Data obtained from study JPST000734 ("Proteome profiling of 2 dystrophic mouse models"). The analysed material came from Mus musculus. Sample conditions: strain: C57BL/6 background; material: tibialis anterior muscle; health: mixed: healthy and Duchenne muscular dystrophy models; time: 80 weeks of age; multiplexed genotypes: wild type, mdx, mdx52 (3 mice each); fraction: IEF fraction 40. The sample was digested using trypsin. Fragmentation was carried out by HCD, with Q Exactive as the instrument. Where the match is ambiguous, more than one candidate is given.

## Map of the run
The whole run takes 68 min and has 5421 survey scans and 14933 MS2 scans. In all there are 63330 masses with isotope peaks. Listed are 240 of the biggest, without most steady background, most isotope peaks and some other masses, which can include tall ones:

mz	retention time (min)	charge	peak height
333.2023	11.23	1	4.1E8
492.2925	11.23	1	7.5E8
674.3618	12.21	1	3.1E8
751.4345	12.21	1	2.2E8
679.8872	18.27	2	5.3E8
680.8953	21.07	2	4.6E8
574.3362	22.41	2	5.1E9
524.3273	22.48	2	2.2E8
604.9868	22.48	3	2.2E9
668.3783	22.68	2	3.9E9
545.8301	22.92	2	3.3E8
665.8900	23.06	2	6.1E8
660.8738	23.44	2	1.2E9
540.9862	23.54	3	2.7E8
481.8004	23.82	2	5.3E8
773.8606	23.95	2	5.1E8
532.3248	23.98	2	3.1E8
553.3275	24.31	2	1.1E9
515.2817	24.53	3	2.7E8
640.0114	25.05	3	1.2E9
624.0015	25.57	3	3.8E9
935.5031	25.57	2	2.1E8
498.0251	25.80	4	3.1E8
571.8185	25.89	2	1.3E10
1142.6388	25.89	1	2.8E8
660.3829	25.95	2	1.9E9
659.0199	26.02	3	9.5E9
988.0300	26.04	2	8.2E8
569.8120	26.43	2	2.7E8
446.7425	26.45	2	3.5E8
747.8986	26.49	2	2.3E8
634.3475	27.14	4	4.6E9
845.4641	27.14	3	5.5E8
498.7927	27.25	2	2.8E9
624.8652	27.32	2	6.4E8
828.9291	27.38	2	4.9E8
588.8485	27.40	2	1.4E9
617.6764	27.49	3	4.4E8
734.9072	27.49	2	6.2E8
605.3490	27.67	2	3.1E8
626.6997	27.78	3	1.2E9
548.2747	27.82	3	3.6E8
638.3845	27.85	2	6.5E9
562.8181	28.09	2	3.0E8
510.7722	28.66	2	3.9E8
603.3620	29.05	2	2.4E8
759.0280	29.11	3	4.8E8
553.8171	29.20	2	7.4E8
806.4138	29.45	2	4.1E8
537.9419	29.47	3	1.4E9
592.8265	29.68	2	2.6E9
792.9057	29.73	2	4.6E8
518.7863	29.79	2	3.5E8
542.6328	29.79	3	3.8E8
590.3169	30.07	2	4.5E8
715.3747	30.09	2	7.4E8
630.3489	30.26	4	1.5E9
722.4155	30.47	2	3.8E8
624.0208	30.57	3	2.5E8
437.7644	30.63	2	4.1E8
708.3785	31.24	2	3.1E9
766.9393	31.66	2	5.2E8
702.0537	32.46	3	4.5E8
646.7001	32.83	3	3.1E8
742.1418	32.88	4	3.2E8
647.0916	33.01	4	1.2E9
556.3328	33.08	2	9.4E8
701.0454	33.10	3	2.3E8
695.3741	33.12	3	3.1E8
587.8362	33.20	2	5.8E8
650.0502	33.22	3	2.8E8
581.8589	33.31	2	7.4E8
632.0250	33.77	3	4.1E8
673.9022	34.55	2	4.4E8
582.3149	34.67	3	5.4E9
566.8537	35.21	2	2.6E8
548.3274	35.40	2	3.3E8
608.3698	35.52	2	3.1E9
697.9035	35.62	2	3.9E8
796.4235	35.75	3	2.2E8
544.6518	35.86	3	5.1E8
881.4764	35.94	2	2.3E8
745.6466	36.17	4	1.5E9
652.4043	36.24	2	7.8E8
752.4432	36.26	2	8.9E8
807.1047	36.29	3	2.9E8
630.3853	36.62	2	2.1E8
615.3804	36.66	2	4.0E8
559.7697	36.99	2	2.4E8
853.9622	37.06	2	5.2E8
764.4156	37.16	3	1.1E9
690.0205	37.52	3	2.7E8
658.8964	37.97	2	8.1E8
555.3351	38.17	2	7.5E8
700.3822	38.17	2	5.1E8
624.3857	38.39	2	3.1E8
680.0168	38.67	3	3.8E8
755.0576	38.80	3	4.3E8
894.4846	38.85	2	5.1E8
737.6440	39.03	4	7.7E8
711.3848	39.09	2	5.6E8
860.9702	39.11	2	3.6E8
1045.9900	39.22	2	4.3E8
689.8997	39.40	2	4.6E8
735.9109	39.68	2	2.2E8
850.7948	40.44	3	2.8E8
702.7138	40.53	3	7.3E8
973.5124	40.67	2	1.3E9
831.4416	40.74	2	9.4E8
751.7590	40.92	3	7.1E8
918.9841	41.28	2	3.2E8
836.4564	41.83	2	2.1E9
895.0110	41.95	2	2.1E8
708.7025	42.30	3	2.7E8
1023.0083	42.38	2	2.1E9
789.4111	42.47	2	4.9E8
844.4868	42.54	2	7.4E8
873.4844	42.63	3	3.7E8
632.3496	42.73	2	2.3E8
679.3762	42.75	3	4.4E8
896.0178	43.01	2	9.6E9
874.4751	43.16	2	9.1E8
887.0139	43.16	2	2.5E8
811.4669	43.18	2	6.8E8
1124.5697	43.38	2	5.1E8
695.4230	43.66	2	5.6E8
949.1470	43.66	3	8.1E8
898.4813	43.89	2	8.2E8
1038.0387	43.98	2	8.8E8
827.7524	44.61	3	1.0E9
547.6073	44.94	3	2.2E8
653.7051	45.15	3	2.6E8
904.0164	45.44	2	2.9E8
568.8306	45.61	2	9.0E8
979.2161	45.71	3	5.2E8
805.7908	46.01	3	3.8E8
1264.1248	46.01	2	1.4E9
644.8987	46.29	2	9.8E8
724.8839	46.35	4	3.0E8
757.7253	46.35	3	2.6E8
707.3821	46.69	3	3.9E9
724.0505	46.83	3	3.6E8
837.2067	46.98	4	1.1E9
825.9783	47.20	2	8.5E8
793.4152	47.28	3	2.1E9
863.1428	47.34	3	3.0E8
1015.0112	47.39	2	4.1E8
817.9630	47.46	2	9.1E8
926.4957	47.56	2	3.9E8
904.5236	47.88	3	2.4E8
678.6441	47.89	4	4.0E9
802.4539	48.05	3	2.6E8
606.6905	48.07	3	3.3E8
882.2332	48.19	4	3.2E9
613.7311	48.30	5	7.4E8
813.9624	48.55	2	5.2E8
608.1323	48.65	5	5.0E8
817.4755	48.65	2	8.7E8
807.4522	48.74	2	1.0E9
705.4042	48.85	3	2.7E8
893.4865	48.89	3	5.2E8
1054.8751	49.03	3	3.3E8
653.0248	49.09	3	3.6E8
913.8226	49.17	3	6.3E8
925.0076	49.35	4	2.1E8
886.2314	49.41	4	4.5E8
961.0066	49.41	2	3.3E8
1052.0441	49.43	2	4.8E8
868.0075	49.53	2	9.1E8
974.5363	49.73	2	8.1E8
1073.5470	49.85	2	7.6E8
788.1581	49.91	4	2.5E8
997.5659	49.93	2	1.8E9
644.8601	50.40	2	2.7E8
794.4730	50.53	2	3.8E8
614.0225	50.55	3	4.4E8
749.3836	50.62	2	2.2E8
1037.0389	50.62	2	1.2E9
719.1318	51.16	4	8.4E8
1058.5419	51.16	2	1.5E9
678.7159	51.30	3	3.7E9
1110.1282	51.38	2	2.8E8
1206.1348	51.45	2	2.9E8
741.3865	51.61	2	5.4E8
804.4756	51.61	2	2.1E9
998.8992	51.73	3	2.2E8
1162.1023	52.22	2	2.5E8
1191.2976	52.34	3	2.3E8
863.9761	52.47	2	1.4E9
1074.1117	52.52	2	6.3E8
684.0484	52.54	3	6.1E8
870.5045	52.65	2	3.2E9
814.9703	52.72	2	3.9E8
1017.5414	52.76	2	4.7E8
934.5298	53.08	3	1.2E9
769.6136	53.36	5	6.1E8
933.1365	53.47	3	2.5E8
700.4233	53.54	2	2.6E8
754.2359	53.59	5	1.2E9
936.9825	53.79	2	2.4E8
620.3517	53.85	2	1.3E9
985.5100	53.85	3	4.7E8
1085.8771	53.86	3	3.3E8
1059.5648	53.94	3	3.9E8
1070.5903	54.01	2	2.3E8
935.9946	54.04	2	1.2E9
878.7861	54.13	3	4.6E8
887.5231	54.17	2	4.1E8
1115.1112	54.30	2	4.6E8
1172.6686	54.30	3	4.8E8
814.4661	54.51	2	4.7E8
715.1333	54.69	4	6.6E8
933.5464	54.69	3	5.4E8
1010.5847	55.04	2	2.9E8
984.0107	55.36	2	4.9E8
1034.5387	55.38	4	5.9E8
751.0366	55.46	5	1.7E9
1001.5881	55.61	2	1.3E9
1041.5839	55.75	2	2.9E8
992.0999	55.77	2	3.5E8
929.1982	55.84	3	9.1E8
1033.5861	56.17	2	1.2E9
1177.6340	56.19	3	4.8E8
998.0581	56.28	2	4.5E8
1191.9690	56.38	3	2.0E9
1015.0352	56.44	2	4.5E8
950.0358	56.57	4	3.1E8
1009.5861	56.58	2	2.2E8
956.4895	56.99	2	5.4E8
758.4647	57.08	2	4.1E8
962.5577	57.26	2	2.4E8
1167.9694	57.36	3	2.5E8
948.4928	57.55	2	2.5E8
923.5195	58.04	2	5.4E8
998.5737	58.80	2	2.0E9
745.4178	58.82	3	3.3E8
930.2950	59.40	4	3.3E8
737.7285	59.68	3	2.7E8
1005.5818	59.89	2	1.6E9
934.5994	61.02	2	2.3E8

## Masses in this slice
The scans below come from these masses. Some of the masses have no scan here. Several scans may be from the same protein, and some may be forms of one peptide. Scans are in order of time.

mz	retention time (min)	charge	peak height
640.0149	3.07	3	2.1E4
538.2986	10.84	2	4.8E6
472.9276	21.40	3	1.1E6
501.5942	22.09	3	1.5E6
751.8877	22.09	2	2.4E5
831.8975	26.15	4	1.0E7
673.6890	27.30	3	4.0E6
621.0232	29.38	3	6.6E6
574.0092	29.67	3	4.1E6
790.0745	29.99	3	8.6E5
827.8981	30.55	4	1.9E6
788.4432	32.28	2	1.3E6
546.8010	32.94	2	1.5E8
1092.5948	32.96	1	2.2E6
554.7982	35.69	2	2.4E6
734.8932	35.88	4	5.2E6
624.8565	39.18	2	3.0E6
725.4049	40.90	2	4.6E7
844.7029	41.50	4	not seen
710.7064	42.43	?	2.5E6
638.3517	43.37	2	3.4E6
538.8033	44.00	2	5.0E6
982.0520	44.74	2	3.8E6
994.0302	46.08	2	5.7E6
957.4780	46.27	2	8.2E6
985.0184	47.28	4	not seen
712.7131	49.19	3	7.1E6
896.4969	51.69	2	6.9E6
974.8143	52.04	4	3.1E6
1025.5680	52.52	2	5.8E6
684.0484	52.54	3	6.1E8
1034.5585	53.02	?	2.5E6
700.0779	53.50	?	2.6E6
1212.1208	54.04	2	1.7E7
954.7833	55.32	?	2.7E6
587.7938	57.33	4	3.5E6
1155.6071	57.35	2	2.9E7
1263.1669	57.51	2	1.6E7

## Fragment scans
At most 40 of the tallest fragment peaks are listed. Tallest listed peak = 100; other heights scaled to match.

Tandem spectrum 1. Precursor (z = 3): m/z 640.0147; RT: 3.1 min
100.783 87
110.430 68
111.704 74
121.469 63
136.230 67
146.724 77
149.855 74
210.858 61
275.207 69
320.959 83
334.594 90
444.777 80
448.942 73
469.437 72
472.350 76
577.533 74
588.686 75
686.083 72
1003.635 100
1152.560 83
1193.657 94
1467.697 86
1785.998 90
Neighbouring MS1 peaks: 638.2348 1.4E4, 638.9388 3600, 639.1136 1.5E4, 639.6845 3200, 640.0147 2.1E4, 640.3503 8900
Proposed peptide: unknown

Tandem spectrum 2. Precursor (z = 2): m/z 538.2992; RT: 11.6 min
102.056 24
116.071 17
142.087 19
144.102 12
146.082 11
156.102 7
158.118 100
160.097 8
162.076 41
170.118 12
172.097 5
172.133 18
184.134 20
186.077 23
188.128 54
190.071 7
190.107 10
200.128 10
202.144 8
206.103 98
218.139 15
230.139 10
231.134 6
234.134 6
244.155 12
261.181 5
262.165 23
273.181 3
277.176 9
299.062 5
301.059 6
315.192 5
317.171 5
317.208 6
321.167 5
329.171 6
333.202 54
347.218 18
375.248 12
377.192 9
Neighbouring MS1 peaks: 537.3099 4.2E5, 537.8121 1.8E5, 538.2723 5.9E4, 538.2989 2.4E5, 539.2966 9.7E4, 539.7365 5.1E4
Proposed peptide: unknown

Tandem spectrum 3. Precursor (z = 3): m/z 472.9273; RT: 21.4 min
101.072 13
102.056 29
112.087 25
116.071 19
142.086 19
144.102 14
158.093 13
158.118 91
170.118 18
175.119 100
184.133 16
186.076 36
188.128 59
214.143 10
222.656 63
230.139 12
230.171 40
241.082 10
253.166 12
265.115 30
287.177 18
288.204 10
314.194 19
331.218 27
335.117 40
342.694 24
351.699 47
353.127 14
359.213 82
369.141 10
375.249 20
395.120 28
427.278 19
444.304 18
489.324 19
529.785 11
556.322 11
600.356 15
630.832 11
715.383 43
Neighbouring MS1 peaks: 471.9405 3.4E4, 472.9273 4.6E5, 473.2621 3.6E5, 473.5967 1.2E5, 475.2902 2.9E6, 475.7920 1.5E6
Proposed peptide: (tmt)-EIQDEELRR
Assignment confidence: 99%
From: AP-5 complex subunit zeta-1 (Ap5z1, Q3U829)
Fragment matches: 175.119 [y(1)] | 331.218 [y(2)] | 444.304 [y(3)] | 222.656 [y(3)^2] | 287.177 [y(4)^2] | 351.699 [y(5)^2] | 529.785 [y(8)^2] | 359.213 [b(1)] | 600.356 [b(3)] | 715.383 [b(4)] | 158.093 [y(1)-17] | 314.194 [y(2)-17] | 427.278 [y(3)-17] | 214.143 [y(3)-17^2] | 556.322 [y(4)-17] | 342.694 [y(5)-18^2] | 101.072 [imm(Q)] | 102.056 [imm(E)] | 112.087 [imm(R-17)] | 230.171 [intact tag]

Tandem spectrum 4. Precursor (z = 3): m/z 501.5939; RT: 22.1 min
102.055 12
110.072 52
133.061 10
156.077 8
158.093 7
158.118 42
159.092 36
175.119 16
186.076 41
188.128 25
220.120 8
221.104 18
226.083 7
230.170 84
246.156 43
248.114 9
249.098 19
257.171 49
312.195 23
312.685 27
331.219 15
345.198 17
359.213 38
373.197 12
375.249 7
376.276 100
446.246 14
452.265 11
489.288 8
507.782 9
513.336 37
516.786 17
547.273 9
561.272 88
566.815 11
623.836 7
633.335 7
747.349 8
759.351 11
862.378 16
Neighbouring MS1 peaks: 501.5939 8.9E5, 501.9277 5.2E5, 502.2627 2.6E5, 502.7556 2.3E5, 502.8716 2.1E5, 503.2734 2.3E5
Proposed peptide: (tmt)-ESDWN(deam)QHK(tmt)
Assignment confidence: 98%
From: Myc box-dependent-interacting protein 1 (Bin1, O08539)
Fragment matches: 376.276 [y(1)] | 513.336 [y(2)] | 257.171 [y(2)^2] | 359.213 [b(1)] | 446.246 [b(2)] | 561.272 [b(3)] | 747.349 [b(4)] | 862.378 [b(5)] | 312.685 [y(3)-17^2] | 331.219 [a(1)] | 102.055 [imm(E)] | 110.072 [imm(H)] | 159.092 [imm(W)] | 230.170 [intact tag]

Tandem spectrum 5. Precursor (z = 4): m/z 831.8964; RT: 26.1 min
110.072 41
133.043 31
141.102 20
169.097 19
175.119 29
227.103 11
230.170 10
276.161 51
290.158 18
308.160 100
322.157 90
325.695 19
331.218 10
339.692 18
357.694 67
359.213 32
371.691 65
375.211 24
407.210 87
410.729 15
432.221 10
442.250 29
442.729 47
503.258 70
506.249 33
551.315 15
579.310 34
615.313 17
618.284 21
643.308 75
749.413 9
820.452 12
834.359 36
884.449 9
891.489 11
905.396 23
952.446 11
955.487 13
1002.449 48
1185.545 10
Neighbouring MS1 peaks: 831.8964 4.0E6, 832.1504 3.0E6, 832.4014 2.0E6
Proposed peptide: (tmt)-EM(ox)HVAAAPEANARPSEIAAC(cam)PASEDAAGER via the M+1 peak
Assignment confidence: 85%
Other possibilities: other, probability 15%
From: Transforming, acidic coiled-coil containing protein 2 (Tacc2, E9Q8T1)
Fragment matches: 175.119 [y(1)] | 432.221 [y(4)] | 503.258 [y(5)] | 618.284 [y(6)] | 834.359 [y(8)] | 905.396 [y(9)] | 1002.449 [y(10)] | 359.213 [b(1)] | 506.249 [b(2)] | 643.308 [b(3)] | 322.157 [b(3)^2] | 371.691 [b(4)^2] | 407.210 [b(5)^2] | 884.449 [b(6)] | 442.729 [b(6)^2] | 955.487 [b(7)] | 442.250 [b(2)-64] | 579.310 [b(3)-64] | 749.413 [b(5)-64] | 820.452 [b(6)-64] | 891.489 [b(7)-64] | 331.218 [a(1)] | 615.313 [a(3)] | 141.102 [int(AP-28)] | 169.097 [int(AP)] | 227.103 [int(PE)] | 110.072 [imm(H)] | 133.043 [imm(C(cam))] | 230.170 [intact tag]

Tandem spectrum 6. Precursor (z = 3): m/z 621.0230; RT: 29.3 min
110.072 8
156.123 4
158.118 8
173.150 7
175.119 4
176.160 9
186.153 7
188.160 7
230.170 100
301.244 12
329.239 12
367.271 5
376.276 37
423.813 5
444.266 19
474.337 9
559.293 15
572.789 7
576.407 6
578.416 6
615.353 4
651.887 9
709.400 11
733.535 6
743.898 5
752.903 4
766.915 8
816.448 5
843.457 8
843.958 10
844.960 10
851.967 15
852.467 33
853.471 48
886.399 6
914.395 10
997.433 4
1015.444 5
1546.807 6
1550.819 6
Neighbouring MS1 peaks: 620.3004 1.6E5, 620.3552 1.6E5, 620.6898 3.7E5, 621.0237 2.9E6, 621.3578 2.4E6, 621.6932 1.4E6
Proposed peptide: (tmt)-VDDN(-nh3)EETIK(tmt)K(tmt)
Assignment confidence: 70%
Other possibilities: other, probability 30%
From: Adenylate kinase isoenzyme 1 (Ak1, Q9R0Y5), if the peptide is right
Fragment matches: 376.276 [y(1)] | 733.535 [y(2)] | 367.271 [y(2)^2] | 423.813 [y(3)^2] | 474.337 [y(4)^2] | 651.887 [y(7)^2] | 709.400 [y(8)^2] | 766.915 [y(9)^2] | 329.239 [b(1)] | 444.266 [b(2)] | 559.293 [b(3)] | 914.395 [b(6)] | 1015.444 [b(7)] | 997.433 [b(7)-18] | 301.244 [a(1)] | 886.399 [a(6)] | 615.353 [precursor-17^3] | 230.170 [intact tag]

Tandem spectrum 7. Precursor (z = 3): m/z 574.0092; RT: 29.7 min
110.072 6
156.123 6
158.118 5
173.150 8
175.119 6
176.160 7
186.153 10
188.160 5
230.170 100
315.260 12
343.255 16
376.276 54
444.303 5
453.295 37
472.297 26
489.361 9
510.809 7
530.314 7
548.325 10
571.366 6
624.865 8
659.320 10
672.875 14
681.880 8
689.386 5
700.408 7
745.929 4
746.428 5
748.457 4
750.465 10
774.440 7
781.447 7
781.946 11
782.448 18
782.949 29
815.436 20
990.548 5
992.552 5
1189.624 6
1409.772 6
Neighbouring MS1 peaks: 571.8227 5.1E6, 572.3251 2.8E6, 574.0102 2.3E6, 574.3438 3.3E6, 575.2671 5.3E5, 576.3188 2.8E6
Proposed peptide: (tmt)-LEVEN(deam)K(tmt)GDK(tmt)
Assignment confidence: 99%
From: Myomesin-1 (Myom1, Q62234)
Fragment matches: 376.276 [y(1)] | 548.325 [y(3)] | 453.295 [y(4)^2] | 510.809 [y(5)^2] | 624.865 [y(7)^2] | 689.386 [y(8)^2] | 343.255 [b(1)] | 472.297 [b(2)] | 571.366 [b(3)] | 700.408 [b(4)] | 815.436 [b(5)] | 672.875 [b(8)^2] | 530.314 [y(3)-18] | 315.260 [a(1)] | 444.303 [a(2)] | 230.170 [intact tag]

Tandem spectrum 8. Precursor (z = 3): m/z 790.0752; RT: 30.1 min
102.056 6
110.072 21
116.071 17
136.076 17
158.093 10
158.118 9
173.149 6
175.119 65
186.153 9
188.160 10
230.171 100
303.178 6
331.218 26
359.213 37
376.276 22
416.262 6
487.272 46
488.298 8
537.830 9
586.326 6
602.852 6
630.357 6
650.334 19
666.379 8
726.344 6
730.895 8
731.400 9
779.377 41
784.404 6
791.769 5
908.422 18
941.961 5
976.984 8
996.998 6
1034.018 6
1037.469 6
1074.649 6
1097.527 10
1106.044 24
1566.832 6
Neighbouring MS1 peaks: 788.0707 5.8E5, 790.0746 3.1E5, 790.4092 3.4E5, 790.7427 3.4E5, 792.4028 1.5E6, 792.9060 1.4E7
Proposed peptide: (tmt)-EQYEEEQESK(tmt)AE(me)LQR
Assignment confidence: 90%
From: Myosin-2 (Myh2, G3UW82)
Fragment matches: 175.119 [y(1)] | 303.178 [y(2)] | 416.262 [y(3)] | 630.357 [y(5)] | 1074.649 [y(7)] | 537.830 [y(7)^2] | 666.379 [y(9)^2] | 730.895 [y(10)^2] | 359.213 [b(1)] | 487.272 [b(2)] | 650.334 [b(3)] | 779.377 [b(4)] | 908.422 [b(5)] | 1037.469 [b(6)] | 976.984 [b(12)^2] | 158.093 [y(1)-17] | 996.998 [y(14)-17^2] | 331.218 [a(1)] | 784.404 [precursor-17^3] | 102.056 [imm(E)] | 136.076 [imm(Y)] | 230.171 [intact tag] | 731.400 [y(10)^2 M+1]

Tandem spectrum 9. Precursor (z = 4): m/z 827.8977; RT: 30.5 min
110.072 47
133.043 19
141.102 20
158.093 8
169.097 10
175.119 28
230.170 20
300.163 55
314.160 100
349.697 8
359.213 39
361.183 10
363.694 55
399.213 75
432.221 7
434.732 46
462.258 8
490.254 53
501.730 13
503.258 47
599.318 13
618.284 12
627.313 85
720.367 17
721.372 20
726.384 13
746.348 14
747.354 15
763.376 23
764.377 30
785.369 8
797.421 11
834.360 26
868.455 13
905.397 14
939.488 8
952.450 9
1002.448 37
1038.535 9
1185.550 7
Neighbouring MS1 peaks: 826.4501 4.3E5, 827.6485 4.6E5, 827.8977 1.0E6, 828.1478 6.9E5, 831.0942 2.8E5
Proposed peptide: (tmt)-EMHVAAAPEANARPSEIAAC(cam)PASEDAAGER via the M+1 peak
Assignment confidence: 80%
Other possibilities: (tmt)-EMHVAAAPEAN(deam)ARPSEIAAC(cam)PASEDAAGER, probability 5%; other, probability 15%
From: Transforming, acidic coiled-coil containing protein 2 (Tacc2, E9Q8T1)
Fragment matches under the best match: 175.119 [y(1)] | 361.183 [y(3)] | 432.221 [y(4)] | 503.258 [y(5)] | 618.284 [y(6)] | 834.360 [y(8)] | 905.397 [y(9)] | 1002.448 [y(10)] | 501.730 [y(10)^2] | 359.213 [b(1)] | 490.254 [b(2)] | 627.313 [b(3)] | 314.160 [b(3)^2] | 726.384 [b(4)] | 363.694 [b(4)^2] | 797.421 [b(5)] | 399.213 [b(5)^2] | 868.455 [b(6)] | 434.732 [b(6)^2] | 939.488 [b(7)] | 158.093 [y(1)-17] | 462.258 [a(2)] | 599.318 [a(3)] | 141.102 [int(AP-28)] | 169.097 [int(AP)] | 110.072 [imm(H)] | 133.043 [imm(C(cam))] | 230.170 [intact tag]

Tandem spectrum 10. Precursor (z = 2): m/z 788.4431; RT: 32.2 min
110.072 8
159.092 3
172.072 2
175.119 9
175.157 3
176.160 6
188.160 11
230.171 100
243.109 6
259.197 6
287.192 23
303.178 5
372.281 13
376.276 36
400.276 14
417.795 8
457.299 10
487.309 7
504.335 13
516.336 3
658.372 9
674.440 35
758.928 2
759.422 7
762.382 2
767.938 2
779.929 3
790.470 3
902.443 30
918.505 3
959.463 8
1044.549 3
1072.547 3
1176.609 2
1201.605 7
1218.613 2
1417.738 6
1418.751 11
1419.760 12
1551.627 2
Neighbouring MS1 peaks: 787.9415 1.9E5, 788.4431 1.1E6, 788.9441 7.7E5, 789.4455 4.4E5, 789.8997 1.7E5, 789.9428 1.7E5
Proposed peptide: (tmt)-GLGSNEDGLQK(tmt)
Assignment confidence: 99%
From: E3 ubiquitin-protein ligase TRIM47 (Trim47, Q8C0E3)
Fragment matches: 376.276 [y(1)] | 504.335 [y(2)] | 674.440 [y(4)] | 918.505 [y(6)] | 1176.609 [y(9)] | 287.192 [b(1)] | 400.276 [b(2)] | 457.299 [b(3)] | 658.372 [b(5)] | 902.443 [b(7)] | 959.463 [b(8)] | 1072.547 [b(9)] | 487.309 [y(2)-17] | 259.197 [a(1)] | 372.281 [a(2)] | 1044.549 [a(9)] | 779.929 [precursor-17^2] | 230.171 [intact tag]

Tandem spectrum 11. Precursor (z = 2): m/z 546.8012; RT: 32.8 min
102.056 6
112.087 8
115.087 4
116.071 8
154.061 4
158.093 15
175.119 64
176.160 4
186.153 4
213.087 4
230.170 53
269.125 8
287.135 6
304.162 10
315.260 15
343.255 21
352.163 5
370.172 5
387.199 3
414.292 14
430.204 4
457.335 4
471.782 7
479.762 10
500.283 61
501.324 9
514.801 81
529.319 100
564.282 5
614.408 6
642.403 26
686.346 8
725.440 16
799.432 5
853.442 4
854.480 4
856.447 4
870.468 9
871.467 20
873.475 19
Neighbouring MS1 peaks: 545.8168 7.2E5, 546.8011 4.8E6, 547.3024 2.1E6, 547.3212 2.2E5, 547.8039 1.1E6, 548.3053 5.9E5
Proposed peptide: (tmt)-LADLM(ox)ER
Assignment confidence: 99%
From: Aldehyde dehydrogenase 1A1 (Aldh1a1, P24549) (or a close relative)
Fragment matches: 175.119 [y(1)] | 304.162 [y(2)] | 564.282 [y(4)] | 343.255 [b(1)] | 414.292 [b(2)] | 529.319 [b(3)] | 642.403 [b(4)] | 158.093 [y(1)-17] | 287.135 [y(2)-17] | 387.199 [y(3)-64] | 500.283 [y(4)-64] | 686.346 [y(6)-64] | 725.440 [b(5)-64] | 854.480 [b(6)-64] | 315.260 [a(1)] | 501.324 [a(3)] | 614.408 [a(4)] | 514.801 [precursor-64^2] | 102.056 [imm(E)] | 112.087 [imm(R-17)] | 230.170 [intact tag]

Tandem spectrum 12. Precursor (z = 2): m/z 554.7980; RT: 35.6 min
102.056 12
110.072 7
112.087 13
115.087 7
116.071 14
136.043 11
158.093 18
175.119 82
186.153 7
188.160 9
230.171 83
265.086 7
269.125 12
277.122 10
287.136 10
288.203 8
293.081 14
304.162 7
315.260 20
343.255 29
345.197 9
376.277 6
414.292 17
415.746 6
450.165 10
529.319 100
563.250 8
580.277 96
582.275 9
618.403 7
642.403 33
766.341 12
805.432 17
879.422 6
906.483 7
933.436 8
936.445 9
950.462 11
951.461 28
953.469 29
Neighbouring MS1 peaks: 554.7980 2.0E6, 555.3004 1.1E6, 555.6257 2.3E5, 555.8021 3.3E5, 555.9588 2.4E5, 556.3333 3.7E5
Against scan 11, this peptide measures about 15.99 Da heavier. The peaks in common include that scan's b(1), b(2), b(3), b(4), y(1) and y(2). Shifted by that mass: scan 11's y(4) to 580.277.
Proposed peptide: (tmt)-LADLM(diox)ER
Assignment confidence: 90%
From: Aldehyde dehydrogenase 1A1 (Aldh1a1, P24549) (or a close relative)
Fragment matches: 175.119 [y(1)] | 304.162 [y(2)] | 580.277 [y(4)] | 766.341 [y(6)] | 343.255 [b(1)] | 414.292 [b(2)] | 529.319 [b(3)] | 642.403 [b(4)] | 805.432 [b(5)] | 158.093 [y(1)-17] | 287.136 [y(2)-17] | 450.165 [y(3)-17] | 563.250 [y(4)-17] | 315.260 [a(1)] | 265.086 [int(M(diox)E-28)] | 277.122 [int(LM(diox))] | 293.081 [int(M(diox)E)] | 102.056 [imm(E)] | 112.087 [imm(R-17)] | 230.171 [intact tag]

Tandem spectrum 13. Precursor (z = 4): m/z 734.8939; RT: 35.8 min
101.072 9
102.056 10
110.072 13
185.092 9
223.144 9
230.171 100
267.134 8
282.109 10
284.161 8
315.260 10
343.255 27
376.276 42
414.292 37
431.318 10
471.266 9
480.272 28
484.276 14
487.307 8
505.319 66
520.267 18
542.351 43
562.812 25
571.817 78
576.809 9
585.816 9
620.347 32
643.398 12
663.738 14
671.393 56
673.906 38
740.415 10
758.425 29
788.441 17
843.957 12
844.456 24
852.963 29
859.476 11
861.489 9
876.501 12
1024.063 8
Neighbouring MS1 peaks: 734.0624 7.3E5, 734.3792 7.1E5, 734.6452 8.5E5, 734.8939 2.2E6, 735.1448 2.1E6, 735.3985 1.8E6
Proposed peptide: no confident match

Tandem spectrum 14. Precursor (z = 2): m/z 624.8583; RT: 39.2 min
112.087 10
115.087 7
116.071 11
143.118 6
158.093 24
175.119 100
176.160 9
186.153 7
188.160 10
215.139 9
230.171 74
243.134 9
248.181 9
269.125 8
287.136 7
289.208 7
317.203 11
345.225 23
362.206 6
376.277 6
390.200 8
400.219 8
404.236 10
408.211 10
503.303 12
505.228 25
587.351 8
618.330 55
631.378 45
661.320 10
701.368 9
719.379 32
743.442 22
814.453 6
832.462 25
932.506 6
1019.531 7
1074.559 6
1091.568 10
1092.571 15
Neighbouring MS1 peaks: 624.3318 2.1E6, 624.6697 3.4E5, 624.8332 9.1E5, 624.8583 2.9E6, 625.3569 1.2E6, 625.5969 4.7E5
Proposed peptide: (tmt)-SSVDTLLER
Assignment confidence: 90%
From: Hexosaminidase D (Hexd, Q3U4H6)
Fragment matches: 175.119 [y(1)] | 631.378 [y(5)] | 932.506 [y(8)] | 317.203 [b(1)] | 404.236 [b(2)] | 503.303 [b(3)] | 618.330 [b(4)] | 719.379 [b(5)] | 832.462 [b(6)] | 158.093 [y(1)-17] | 287.136 [y(2)-17] | 400.219 [y(3)-17] | 701.368 [b(5)-18] | 814.453 [b(6)-18] | 289.208 [a(1)] | 215.139 [int(TL)] | 243.134 [int(LE)] | 112.087 [imm(R-17)] | 230.171 [intact tag]

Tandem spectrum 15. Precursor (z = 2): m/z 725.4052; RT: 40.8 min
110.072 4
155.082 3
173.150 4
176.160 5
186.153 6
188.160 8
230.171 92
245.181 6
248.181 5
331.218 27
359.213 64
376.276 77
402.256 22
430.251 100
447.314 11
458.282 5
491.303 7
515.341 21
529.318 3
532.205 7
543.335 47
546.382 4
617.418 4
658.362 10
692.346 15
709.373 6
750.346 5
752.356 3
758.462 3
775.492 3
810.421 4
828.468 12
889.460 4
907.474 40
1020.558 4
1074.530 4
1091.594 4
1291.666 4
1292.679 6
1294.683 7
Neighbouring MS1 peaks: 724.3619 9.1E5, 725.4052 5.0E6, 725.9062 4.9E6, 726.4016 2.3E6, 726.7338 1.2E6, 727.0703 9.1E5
Proposed peptide: (tmt)-EALPTW(diox)DK(tmt)
Assignment confidence: 90%
From: COP9 signalosome complex subunit 4 (Cops4, O88544)
Fragment matches: 376.276 [y(1)] | 491.303 [y(2)] | 709.373 [y(3)] | 810.421 [y(4)] | 907.474 [y(5)] | 1020.558 [y(6)] | 1091.594 [y(7)] | 359.213 [b(1)] | 430.251 [b(2)] | 543.335 [b(3)] | 1074.530 [b(7)] | 692.346 [y(3)-17] | 889.460 [y(5)-18] | 331.218 [a(1)] | 402.256 [a(2)] | 515.341 [a(3)] | 532.205 [int(PTW(diox)D)] | 230.171 [intact tag]

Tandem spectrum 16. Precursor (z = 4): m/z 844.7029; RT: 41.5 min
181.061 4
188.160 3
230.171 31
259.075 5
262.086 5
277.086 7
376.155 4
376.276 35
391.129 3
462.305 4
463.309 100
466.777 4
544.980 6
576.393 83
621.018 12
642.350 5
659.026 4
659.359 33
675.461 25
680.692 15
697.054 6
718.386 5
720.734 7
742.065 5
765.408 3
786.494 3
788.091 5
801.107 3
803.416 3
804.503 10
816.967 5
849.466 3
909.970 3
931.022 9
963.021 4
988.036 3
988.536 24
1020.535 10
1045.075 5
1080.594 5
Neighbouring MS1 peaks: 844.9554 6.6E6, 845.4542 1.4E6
Proposed peptide: (tmt)-EK(tmt)SEMK(tmt)M(ox)EIDDLASNM(ox)EVISK(tmt)
Assignment confidence: 50%
Other possibilities: (tmt)-EK(tmt)SEM(ox)K(tmt)MEIDDLASNM(ox)EVISK(tmt), probability 45%
From: Myosin-1 (Myh1, Q5SX40)
Fragment matches under the best match: 376.276 [y(1)] | 463.309 [y(2)] | 576.393 [y(3)] | 675.461 [y(4)] | 804.503 [y(5)] | 466.777 [b(4)^2] | 963.021 [b(10)^2] | 642.350 [b(10)^3] | 1020.535 [b(11)^2] | 680.692 [b(11)^3] | 718.386 [b(12)^3] | 742.065 [b(13)^3] | 786.494 [y(5)-18] | 259.075 [int(M(ox)E-18)] | 262.086 [int(NM(ox))] | 277.086 [int(M(ox)E)] | 376.155 [int(M(ox)EV)] | 391.129 [int(NM(ox)E)] | 230.171 [intact tag]

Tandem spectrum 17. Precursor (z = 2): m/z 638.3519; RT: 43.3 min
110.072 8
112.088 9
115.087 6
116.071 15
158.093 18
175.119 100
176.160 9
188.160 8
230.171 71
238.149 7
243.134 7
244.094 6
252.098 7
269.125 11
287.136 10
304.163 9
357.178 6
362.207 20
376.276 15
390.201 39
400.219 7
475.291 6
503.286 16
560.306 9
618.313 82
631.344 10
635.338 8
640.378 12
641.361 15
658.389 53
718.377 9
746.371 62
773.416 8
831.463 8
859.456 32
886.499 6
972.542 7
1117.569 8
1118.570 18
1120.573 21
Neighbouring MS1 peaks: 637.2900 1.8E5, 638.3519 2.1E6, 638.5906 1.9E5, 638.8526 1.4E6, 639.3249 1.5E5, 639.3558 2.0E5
Proposed peptide: (tmt)-C(cam)LDQLIER
Assignment confidence: 99%
From: Peptide chain release factor 1, mitochondrial (Mtrf1, Q8K126)
Fragment matches: 175.119 [y(1)] | 304.163 [y(2)] | 658.389 [y(5)] | 773.416 [y(6)] | 886.499 [y(7)] | 390.201 [b(1)] | 503.286 [b(2)] | 618.313 [b(3)] | 746.371 [b(4)] | 859.456 [b(5)] | 972.542 [b(6)] | 158.093 [y(1)-17] | 287.136 [y(2)-17] | 400.219 [y(3)-17] | 640.378 [y(5)-18] | 641.361 [y(5)-17] | 362.207 [a(1)] | 475.291 [a(2)] | 718.377 [a(4)] | 831.463 [a(5)] | 243.134 [int(IE)] | 244.094 [int(DQ)] | 357.178 [int(LDQ)] | 112.088 [imm(R-17)] | 230.171 [intact tag]

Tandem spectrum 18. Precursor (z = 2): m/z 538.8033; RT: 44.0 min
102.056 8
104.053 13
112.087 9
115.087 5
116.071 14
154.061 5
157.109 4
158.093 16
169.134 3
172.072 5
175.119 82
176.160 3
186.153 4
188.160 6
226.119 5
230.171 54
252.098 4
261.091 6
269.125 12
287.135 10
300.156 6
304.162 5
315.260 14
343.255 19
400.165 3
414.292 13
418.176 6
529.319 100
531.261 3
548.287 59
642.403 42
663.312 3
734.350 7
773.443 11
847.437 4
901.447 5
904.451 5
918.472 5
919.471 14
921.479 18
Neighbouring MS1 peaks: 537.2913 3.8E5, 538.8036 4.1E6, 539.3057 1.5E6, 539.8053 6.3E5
Compared with scan 11, the neutral mass is about 16.00 Da lighter. Shared peaks include scan 11's b(1), b(2), b(3), b(4), y(1) and y(2). Shifted by that mass: scan 11's y(4) to 548.287.
Proposed peptide: (tmt)-LADLMER
Assignment confidence: 99%
From: Aldehyde dehydrogenase 1A1 (Aldh1a1, P24549) (or a close relative)
Fragment matches: 175.119 [y(1)] | 304.162 [y(2)] | 548.287 [y(4)] | 663.312 [y(5)] | 734.350 [y(6)] | 343.255 [b(1)] | 414.292 [b(2)] | 529.319 [b(3)] | 642.403 [b(4)] | 773.443 [b(5)] | 157.109 [y(1)-18] | 158.093 [y(1)-17] | 287.135 [y(2)-17] | 418.176 [y(3)-17] | 531.261 [y(4)-17] | 315.260 [a(1)] | 261.091 [int(ME)] | 300.156 [int(ADL)] | 102.056 [imm(E)] | 104.053 [imm(M)] | 112.087 [imm(R-17)] | 230.171 [intact tag]

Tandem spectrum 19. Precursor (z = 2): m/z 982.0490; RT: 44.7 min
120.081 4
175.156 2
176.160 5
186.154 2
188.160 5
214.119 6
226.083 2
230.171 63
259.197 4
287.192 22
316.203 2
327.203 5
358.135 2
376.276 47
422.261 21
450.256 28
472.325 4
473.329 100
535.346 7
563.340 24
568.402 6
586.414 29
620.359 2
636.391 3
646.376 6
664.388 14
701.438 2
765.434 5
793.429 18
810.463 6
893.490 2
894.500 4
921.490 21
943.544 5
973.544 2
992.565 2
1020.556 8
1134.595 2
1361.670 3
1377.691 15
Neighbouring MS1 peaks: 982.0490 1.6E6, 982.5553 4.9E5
Proposed peptide: (tmt)-GYLTEQVNQDLPK(tmt)
Assignment confidence: 99%
From: Phosphoenolpyruvate carboxykinase [GTP], mitochondrial (Pck2, Q8BH04)
Fragment matches: 376.276 [y(1)] | 473.329 [y(2)] | 586.414 [y(3)] | 701.438 [y(4)] | 943.544 [y(6)] | 287.192 [b(1)] | 450.256 [b(2)] | 563.340 [b(3)] | 664.388 [b(4)] | 793.429 [b(5)] | 921.490 [b(6)] | 1020.556 [b(7)] | 1134.595 [b(8)] | 1377.691 [b(10)] | 568.402 [y(3)-18] | 646.376 [b(4)-18] | 259.197 [a(1)] | 422.261 [a(2)] | 535.346 [a(3)] | 636.391 [a(4)] | 765.434 [a(5)] | 893.490 [a(6)] | 992.565 [a(7)] | 973.544 [precursor-17^2] | 214.119 [int(VN)] | 358.135 [int(NQD)] | 230.171 [intact tag]

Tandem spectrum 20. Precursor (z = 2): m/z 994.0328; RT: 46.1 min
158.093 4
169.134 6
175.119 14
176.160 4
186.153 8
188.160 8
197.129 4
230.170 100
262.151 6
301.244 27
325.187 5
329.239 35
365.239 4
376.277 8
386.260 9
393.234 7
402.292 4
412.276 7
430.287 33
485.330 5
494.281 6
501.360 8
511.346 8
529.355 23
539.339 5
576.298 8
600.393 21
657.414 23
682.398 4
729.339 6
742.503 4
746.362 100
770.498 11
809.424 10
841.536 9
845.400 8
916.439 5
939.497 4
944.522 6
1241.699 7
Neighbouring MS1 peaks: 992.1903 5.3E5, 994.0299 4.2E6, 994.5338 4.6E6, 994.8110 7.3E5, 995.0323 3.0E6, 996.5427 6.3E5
Proposed peptide: (tmt)-VTVAGLAGK(succ)DPVQC(cam)SR
Assignment confidence: 85%
Other possibilities: other, probability 15%
From: Parkinson disease protein 7 homolog (Park7, Q99LX0)
Fragment matches: 175.119 [y(1)] | 262.151 [y(2)] | 746.362 [y(6)] | 329.239 [b(1)] | 430.287 [b(2)] | 529.355 [b(3)] | 600.393 [b(4)] | 657.414 [b(5)] | 770.498 [b(6)] | 841.536 [b(7)] | 1241.699 [b(10)] | 158.093 [y(1)-17] | 729.339 [y(6)-17] | 412.276 [b(2)-18] | 511.346 [b(3)-18] | 301.244 [a(1)] | 402.292 [a(2)] | 501.360 [a(3)] | 742.503 [a(6)] | 169.134 [int(PV-28)] | 197.129 [int(PV)] | 325.187 [int(PVQ)] | 230.170 [intact tag]

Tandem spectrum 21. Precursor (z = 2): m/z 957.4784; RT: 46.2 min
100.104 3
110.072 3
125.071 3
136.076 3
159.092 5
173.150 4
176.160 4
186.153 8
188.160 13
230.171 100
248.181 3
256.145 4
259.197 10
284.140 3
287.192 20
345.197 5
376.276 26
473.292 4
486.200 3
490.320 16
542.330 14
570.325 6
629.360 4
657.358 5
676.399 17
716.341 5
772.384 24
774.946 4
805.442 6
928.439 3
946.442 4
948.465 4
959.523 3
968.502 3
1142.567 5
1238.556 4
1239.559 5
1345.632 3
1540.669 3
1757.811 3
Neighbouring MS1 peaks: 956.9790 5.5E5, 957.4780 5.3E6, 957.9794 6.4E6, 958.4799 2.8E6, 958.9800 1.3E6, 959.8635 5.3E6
Proposed peptide: (tmt)-GPWSDSSYEWNK(tmt)
Assignment confidence: 99%
From: Calpain-1 catalytic subunit (Capn1, O35350)
Fragment matches: 376.276 [y(1)] | 490.320 [y(2)] | 676.399 [y(3)] | 805.442 [y(4)] | 968.502 [y(5)] | 1142.567 [y(7)] | 287.192 [b(1)] | 570.325 [b(3)] | 657.358 [b(4)] | 772.384 [b(5)] | 946.442 [b(7)] | 1238.556 [b(9)] | 473.292 [y(2)-17] | 928.439 [b(7)-18] | 259.197 [a(1)] | 542.330 [a(3)] | 629.360 [a(4)] | 948.465 [precursor-18^2] | 256.145 [int(PW-28)] | 284.140 [int(PW)] | 486.200 [int(PWSD)] | 136.076 [imm(Y)] | 159.092 [imm(W)] | 230.171 [intact tag] | 1239.559 [b(9) M+1]

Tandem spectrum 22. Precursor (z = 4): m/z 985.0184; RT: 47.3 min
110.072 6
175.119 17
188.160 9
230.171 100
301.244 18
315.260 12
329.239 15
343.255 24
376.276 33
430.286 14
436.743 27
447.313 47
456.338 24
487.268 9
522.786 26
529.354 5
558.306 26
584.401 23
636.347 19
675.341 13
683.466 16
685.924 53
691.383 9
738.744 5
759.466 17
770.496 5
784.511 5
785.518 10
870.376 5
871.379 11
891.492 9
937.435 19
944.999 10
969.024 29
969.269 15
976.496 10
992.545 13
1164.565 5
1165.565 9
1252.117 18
Proposed peptide: (tmt)-VTVAGLAGK(tmt)DPVQC(cam)SRDVM(ox)IC(cam)PDTSLEDAK(tmt) via the M+1 peak
Assignment confidence: 65%
Other possibilities: (tmt)-VTVAGLAGK(tmt)DPVQC(cam)SRDVMIC(cam)P(ox)DTSLEDAK(tmt) via the M+1 peak, probability 10%; (tmt)-VTVAGLAGK(tmt)DP(ox)VQC(cam)SRDVMIC(cam)PDTSLEDAK(tmt) via the M+1 peak, probability 10%; other, probability 15%
From: Parkinson disease protein 7 homolog (Park7, Q99LX0)
Fragment matches under the best match: 376.276 [y(1)] | 447.313 [y(2)] | 691.383 [y(4)] | 891.492 [y(6)] | 992.545 [y(7)] | 329.239 [b(1)] | 430.286 [b(2)] | 529.354 [b(3)] | 770.496 [b(6)] | 685.924 [b(10)^2] | 301.244 [a(1)] | 230.171 [intact tag]

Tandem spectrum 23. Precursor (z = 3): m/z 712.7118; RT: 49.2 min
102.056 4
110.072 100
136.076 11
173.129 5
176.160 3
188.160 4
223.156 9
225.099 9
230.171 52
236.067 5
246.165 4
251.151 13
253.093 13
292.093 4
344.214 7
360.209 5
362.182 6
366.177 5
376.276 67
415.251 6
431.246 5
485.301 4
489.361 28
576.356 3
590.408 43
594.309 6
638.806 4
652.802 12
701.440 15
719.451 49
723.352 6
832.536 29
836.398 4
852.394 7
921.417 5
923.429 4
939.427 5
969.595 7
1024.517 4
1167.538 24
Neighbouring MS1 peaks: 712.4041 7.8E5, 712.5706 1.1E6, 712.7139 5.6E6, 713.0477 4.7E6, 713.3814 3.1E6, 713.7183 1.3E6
Proposed peptide: not identified

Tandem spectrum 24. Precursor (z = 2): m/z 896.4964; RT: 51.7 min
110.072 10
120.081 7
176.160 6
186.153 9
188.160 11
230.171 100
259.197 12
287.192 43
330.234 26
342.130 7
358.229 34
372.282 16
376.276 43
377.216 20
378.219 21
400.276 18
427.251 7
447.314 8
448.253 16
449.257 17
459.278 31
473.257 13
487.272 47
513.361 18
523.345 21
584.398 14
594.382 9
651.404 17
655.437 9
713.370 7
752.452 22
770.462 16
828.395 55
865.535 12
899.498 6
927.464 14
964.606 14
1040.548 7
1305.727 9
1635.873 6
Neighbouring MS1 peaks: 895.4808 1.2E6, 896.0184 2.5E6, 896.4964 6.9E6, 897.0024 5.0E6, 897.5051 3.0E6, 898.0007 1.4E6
Proposed peptide: no peptide assigned

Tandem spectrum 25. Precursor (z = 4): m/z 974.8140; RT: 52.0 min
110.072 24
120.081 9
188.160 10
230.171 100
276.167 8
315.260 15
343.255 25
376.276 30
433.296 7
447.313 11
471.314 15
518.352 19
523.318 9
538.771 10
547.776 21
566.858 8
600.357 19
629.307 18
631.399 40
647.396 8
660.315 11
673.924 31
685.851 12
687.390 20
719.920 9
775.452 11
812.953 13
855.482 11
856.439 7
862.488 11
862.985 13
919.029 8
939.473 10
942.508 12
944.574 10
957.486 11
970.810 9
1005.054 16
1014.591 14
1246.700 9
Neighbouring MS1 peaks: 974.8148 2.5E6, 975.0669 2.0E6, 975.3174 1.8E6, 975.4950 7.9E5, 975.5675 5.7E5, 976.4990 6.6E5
Proposed peptide: (tmt)-LQESPAPEK(tmt)GEVLGDALQLDTLK(tmt)QEAAK(tmt) via the M+1 peak
Assignment confidence: 98%
From: Nuclear mitotic apparatus protein 1 (Numa1, E9Q7G0)
Fragment matches: 376.276 [y(1)] | 447.313 [y(2)] | 518.352 [y(3)] | 647.396 [y(4)] | 775.452 [y(5)] | 566.858 [y(6)^2] | 673.924 [y(8)^2] | 343.255 [b(1)] | 471.314 [b(2)] | 600.357 [b(3)] | 687.390 [b(4)] | 855.482 [b(6)] | 719.920 [b(9)^2] | 812.953 [b(11)^2] | 862.488 [b(12)^2] | 919.029 [b(13)^2] | 1005.054 [b(15)^2] | 315.260 [a(1)] | 230.171 [intact tag] | 862.985 [b(12)^2 M+1]

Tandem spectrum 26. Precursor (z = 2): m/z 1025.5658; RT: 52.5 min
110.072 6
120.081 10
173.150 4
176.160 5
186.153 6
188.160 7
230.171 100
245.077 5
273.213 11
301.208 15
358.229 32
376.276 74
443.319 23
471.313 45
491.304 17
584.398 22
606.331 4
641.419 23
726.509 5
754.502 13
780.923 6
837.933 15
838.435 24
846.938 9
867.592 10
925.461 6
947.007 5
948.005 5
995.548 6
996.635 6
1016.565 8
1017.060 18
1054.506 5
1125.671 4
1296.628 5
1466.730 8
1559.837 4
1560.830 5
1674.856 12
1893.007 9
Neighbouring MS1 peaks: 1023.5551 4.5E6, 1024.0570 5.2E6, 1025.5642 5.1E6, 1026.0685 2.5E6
Proposed peptide: (tmt)-AGLLGLLEEM(diox)RDDK(tmt)
Assignment confidence: 85%
Other possibilities: other, probability 15%
From: Myosin-1 (Myh1, Q5SX40) (or a close relative)
Fragment matches: 376.276 [y(1)] | 491.304 [y(2)] | 606.331 [y(3)] | 925.461 [y(5)] | 1054.506 [y(6)] | 1296.628 [y(8)] | 1466.730 [y(10)] | 301.208 [b(1)] | 358.229 [b(2)] | 471.313 [b(3)] | 584.398 [b(4)] | 641.419 [b(5)] | 754.502 [b(6)] | 867.592 [b(7)] | 996.635 [b(8)] | 1125.671 [b(9)] | 1559.837 [b(12)] | 1674.856 [b(13)] | 837.933 [b(13)^2] | 838.435 [y(12)-17^2] | 273.213 [a(1)] | 443.319 [a(3)] | 726.509 [a(6)] | 1016.565 [precursor-18^2] | 1017.060 [precursor-17^2] | 230.171 [intact tag] | 1560.830 [b(12) M+1]

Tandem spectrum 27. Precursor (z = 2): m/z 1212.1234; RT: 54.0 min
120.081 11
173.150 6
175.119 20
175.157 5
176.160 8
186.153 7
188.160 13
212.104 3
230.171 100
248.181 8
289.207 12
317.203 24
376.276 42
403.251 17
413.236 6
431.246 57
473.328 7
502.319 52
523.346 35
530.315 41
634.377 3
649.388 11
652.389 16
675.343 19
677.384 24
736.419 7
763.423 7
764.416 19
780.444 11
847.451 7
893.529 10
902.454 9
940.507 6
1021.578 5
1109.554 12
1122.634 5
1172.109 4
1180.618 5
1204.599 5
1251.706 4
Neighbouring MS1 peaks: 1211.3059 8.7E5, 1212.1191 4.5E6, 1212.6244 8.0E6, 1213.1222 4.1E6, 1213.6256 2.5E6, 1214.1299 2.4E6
Proposed peptide: (tmt)-SNVFSM(ox)FDQTQIQEFK(tmt)
Assignment confidence: 99%
From: Myosin regulatory light chain 11 (Myl11, P97457)
Fragment matches: 376.276 [y(1)] | 523.346 [y(2)] | 652.389 [y(3)] | 780.444 [y(4)] | 893.529 [y(5)] | 1122.634 [y(7)] | 317.203 [b(1)] | 431.246 [b(2)] | 530.315 [b(3)] | 677.384 [b(4)] | 764.416 [b(5)] | 634.377 [y(3)-18] | 763.423 [y(4)-17] | 413.236 [b(2)-18] | 847.451 [b(6)-64] | 1109.554 [b(8)-64] | 289.207 [a(1)] | 403.251 [a(2)] | 502.319 [a(3)] | 649.388 [a(4)] | 736.419 [a(5)] | 120.081 [imm(F)] | 230.171 [intact tag]

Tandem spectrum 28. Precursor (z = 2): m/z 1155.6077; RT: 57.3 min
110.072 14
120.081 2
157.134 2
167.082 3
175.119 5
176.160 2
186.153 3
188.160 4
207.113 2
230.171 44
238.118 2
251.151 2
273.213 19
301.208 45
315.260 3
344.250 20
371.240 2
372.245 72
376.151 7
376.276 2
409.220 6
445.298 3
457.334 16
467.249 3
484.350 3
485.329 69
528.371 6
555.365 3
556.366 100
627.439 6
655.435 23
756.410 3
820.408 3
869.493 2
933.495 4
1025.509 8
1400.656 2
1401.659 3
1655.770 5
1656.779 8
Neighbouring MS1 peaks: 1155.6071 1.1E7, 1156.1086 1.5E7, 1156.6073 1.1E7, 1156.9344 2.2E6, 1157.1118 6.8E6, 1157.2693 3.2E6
Proposed peptide: (tmt)-AAIAVPSAPYDITC(cam)LESFR
Assignment confidence: 99%
From: a variant or close relative of Myomesin-1 (Myom1, Q62234)
Fragment matches: 175.119 [y(1)] | 409.220 [y(3)] | 1025.509 [y(8)] | 1400.656 [y(11)] | 1655.770 [y(14)] | 301.208 [b(1)] | 372.245 [b(2)] | 485.329 [b(3)] | 556.366 [b(4)] | 655.435 [b(5)] | 273.213 [a(1)] | 344.250 [a(2)] | 457.334 [a(3)] | 528.371 [a(4)] | 627.439 [a(5)] | 376.151 [int(PYD)] | 120.081 [imm(F)] | 230.171 [intact tag] | 1401.659 [y(11) M+1] | 1656.779 [y(14) M+1]

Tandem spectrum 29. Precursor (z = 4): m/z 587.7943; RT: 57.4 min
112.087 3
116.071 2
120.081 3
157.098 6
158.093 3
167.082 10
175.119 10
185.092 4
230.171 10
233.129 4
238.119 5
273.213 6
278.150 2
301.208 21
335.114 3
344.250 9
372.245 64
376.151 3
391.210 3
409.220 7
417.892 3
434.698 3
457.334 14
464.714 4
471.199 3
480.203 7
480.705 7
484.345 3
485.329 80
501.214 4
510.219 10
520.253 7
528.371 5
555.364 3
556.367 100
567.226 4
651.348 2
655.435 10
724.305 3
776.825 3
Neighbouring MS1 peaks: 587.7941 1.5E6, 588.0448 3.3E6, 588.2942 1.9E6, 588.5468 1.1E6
Proposed peptide: (tmt)-AAIAVPSAPYDITC(cam)LESFR + a calcium ion in place of two protons (+37.947 Da) (site open)
Assignment confidence: 40%
Other possibilities: other, probability 60%
From: a variant or close relative of Myomesin-1 (Myom1, Q62234), if the peptide is right
Fragment matches: 175.119 [y(1)] | 409.220 [y(3)] | 651.348 [y(5)] | 301.208 [b(1)] | 372.245 [b(2)] | 485.329 [b(3)] | 556.367 [b(4)] | 655.435 [b(5)] | 158.093 [y(1)-17] | 391.210 [y(3)-18] | 520.253 [y(4)-18] | 273.213 [a(1)] | 344.250 [a(2)] | 457.334 [a(3)] | 528.371 [a(4)] | 157.098 [int(PS-28)] | 167.082 [int(PS-18)] | 185.092 [int(PS)] | 112.087 [imm(R-17)] | 120.081 [imm(F)] | 230.171 [intact tag]

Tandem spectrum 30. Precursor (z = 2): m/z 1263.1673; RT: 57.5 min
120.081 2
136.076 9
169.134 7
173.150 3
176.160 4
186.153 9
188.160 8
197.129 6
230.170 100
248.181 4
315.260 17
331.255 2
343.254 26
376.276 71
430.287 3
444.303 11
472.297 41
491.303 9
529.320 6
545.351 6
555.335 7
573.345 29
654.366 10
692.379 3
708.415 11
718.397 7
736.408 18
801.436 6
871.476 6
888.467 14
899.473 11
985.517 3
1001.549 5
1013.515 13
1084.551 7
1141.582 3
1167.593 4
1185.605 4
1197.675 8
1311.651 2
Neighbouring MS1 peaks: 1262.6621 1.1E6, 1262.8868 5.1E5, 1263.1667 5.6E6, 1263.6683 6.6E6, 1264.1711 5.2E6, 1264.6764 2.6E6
Proposed peptide: (tmt)-LETYYNATE(me)PVISFYDK(tmt)
Assignment confidence: 90%
From: Adenylate kinase isoenzyme 1 (Ak1, Q9R0Y5)
Fragment matches: 376.276 [y(1)] | 491.303 [y(2)] | 654.366 [y(3)] | 801.436 [y(4)] | 888.467 [y(5)] | 1001.549 [y(6)] | 1197.675 [y(8)] | 343.254 [b(1)] | 472.297 [b(2)] | 573.345 [b(3)] | 736.408 [b(4)] | 899.473 [b(5)] | 1013.515 [b(6)] | 1084.551 [b(7)] | 1185.605 [b(8)] | 555.335 [b(3)-18] | 718.397 [b(4)-18] | 1167.593 [b(8)-18] | 315.260 [a(1)] | 444.303 [a(2)] | 545.351 [a(3)] | 708.415 [a(4)] | 871.476 [a(5)] | 985.517 [a(6)] | 169.134 [int(PV-28)] | 197.129 [int(PV)] | 120.081 [imm(F)] | 136.076 [imm(Y)] | 230.170 [intact tag]

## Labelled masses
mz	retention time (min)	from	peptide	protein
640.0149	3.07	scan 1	unlabelled	-
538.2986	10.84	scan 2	unlabelled	-
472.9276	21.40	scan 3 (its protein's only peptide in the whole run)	(tmt)-EIQDEELRR	Ap5z1 (rests on one peptide)
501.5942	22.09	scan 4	(tmt)-ESDWN(deam)QHK(tmt)	Bin1
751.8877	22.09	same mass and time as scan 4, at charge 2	(tmt)-ESDWN(deam)QHK(tmt)	Bin1
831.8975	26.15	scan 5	(tmt)-EM(ox)HVAAAPEANARPSEIAAC(cam)PASEDAAGER via the M+1 peak	Tacc2
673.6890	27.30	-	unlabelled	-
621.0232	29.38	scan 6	(tmt)-VDDN(-nh3)EETIK(tmt)K(tmt) (uncertain)	Ak1, if the peptide is right
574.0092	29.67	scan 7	(tmt)-LEVEN(deam)K(tmt)GDK(tmt)	Myom1
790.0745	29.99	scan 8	(tmt)-EQYEEEQESK(tmt)AE(me)LQR	Myh2
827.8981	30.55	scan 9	(tmt)-EMHVAAAPEANARPSEIAAC(cam)PASEDAAGER via the M+1 peak (uncertain)	Tacc2
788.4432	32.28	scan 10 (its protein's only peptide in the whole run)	(tmt)-GLGSNEDGLQK(tmt)	Trim47 (rests on one peptide)
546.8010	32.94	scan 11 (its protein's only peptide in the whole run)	(tmt)-LADLM(ox)ER	Aldh1a1 (or a close relative) (rests on one peptide)
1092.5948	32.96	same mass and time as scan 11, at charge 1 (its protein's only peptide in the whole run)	(tmt)-LADLM(ox)ER	Aldh1a1 (or a close relative) (rests on one peptide)
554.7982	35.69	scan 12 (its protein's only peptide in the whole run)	(tmt)-LADLM(diox)ER	Aldh1a1 (or a close relative) (rests on one peptide)
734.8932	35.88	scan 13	unlabelled	-
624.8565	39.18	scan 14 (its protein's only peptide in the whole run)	(tmt)-SSVDTLLER	Hexd (rests on one peptide)
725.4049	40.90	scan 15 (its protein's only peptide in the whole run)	(tmt)-EALPTW(diox)DK(tmt)	Cops4 (rests on one peptide)
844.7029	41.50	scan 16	(tmt)-EK(tmt)SEMK(tmt)M(ox)EIDDLASNM(ox)EVISK(tmt) (site uncertain)	Myh1
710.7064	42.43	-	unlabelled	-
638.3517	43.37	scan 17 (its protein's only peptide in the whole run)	(tmt)-C(cam)LDQLIER	Mtrf1 (rests on one peptide)
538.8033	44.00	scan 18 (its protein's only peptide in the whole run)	(tmt)-LADLMER	Aldh1a1 (or a close relative) (rests on one peptide)
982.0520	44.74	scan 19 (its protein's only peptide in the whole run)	(tmt)-GYLTEQVNQDLPK(tmt)	Pck2 (rests on one peptide)
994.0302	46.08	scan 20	(tmt)-VTVAGLAGK(succ)DPVQC(cam)SR	Park7
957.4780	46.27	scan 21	(tmt)-GPWSDSSYEWNK(tmt)	Capn1
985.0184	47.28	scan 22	(tmt)-VTVAGLAGK(tmt)DPVQC(cam)SRDVM(ox)IC(cam)PDTSLEDAK(tmt) via the M+1 peak (site uncertain)	Park7
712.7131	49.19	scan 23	unlabelled	-
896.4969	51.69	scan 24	unlabelled	-
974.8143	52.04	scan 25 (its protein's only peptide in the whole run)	(tmt)-LQESPAPEK(tmt)GEVLGDALQLDTLK(tmt)QEAAK(tmt) via the M+1 peak	Numa1 (rests on one peptide)
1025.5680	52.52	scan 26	(tmt)-AGLLGLLEEM(diox)RDDK(tmt)	Myh1 (or a close relative)
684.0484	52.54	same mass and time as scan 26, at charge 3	(tmt)-AGLLGLLEEM(diox)RDDK(tmt)	Myh1 (or a close relative)
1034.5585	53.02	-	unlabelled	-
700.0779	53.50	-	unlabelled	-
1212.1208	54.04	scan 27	(tmt)-SNVFSM(ox)FDQTQIQEFK(tmt)	Myl11
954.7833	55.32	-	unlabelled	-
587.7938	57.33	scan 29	(tmt)-AAIAVPSAPYDITC(cam)LESFR and a calcium ion in place of two protons (+37.947 Da), position not fixed by the fragments (only a guess)	a variant or close relative of Myom1, if the peptide is right
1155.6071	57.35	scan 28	(tmt)-AAIAVPSAPYDITC(cam)LESFR	a variant or close relative of Myom1
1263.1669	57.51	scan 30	(tmt)-LETYYNATE(me)PVISFYDK(tmt)	Ak1

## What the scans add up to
- Scans 7 and 28: 2 peptides of Myomesin-1 (Myom1, Q62234) or of its close relatives. Scan 29 may belong here too.
- Scans 16 and 26: 2 peptides of Myosin-1 (Myh1, Q5SX40). These scans cover residues 774-787 and 1227-1247 of its 1942 residues. 1 of the peptides could also come from a close relative.
- Scans 20 and 22: 2 peptides of Parkinson disease protein 7 homolog (Park7, Q99LX0). These scans cover residues 33-62 of its 189 residues.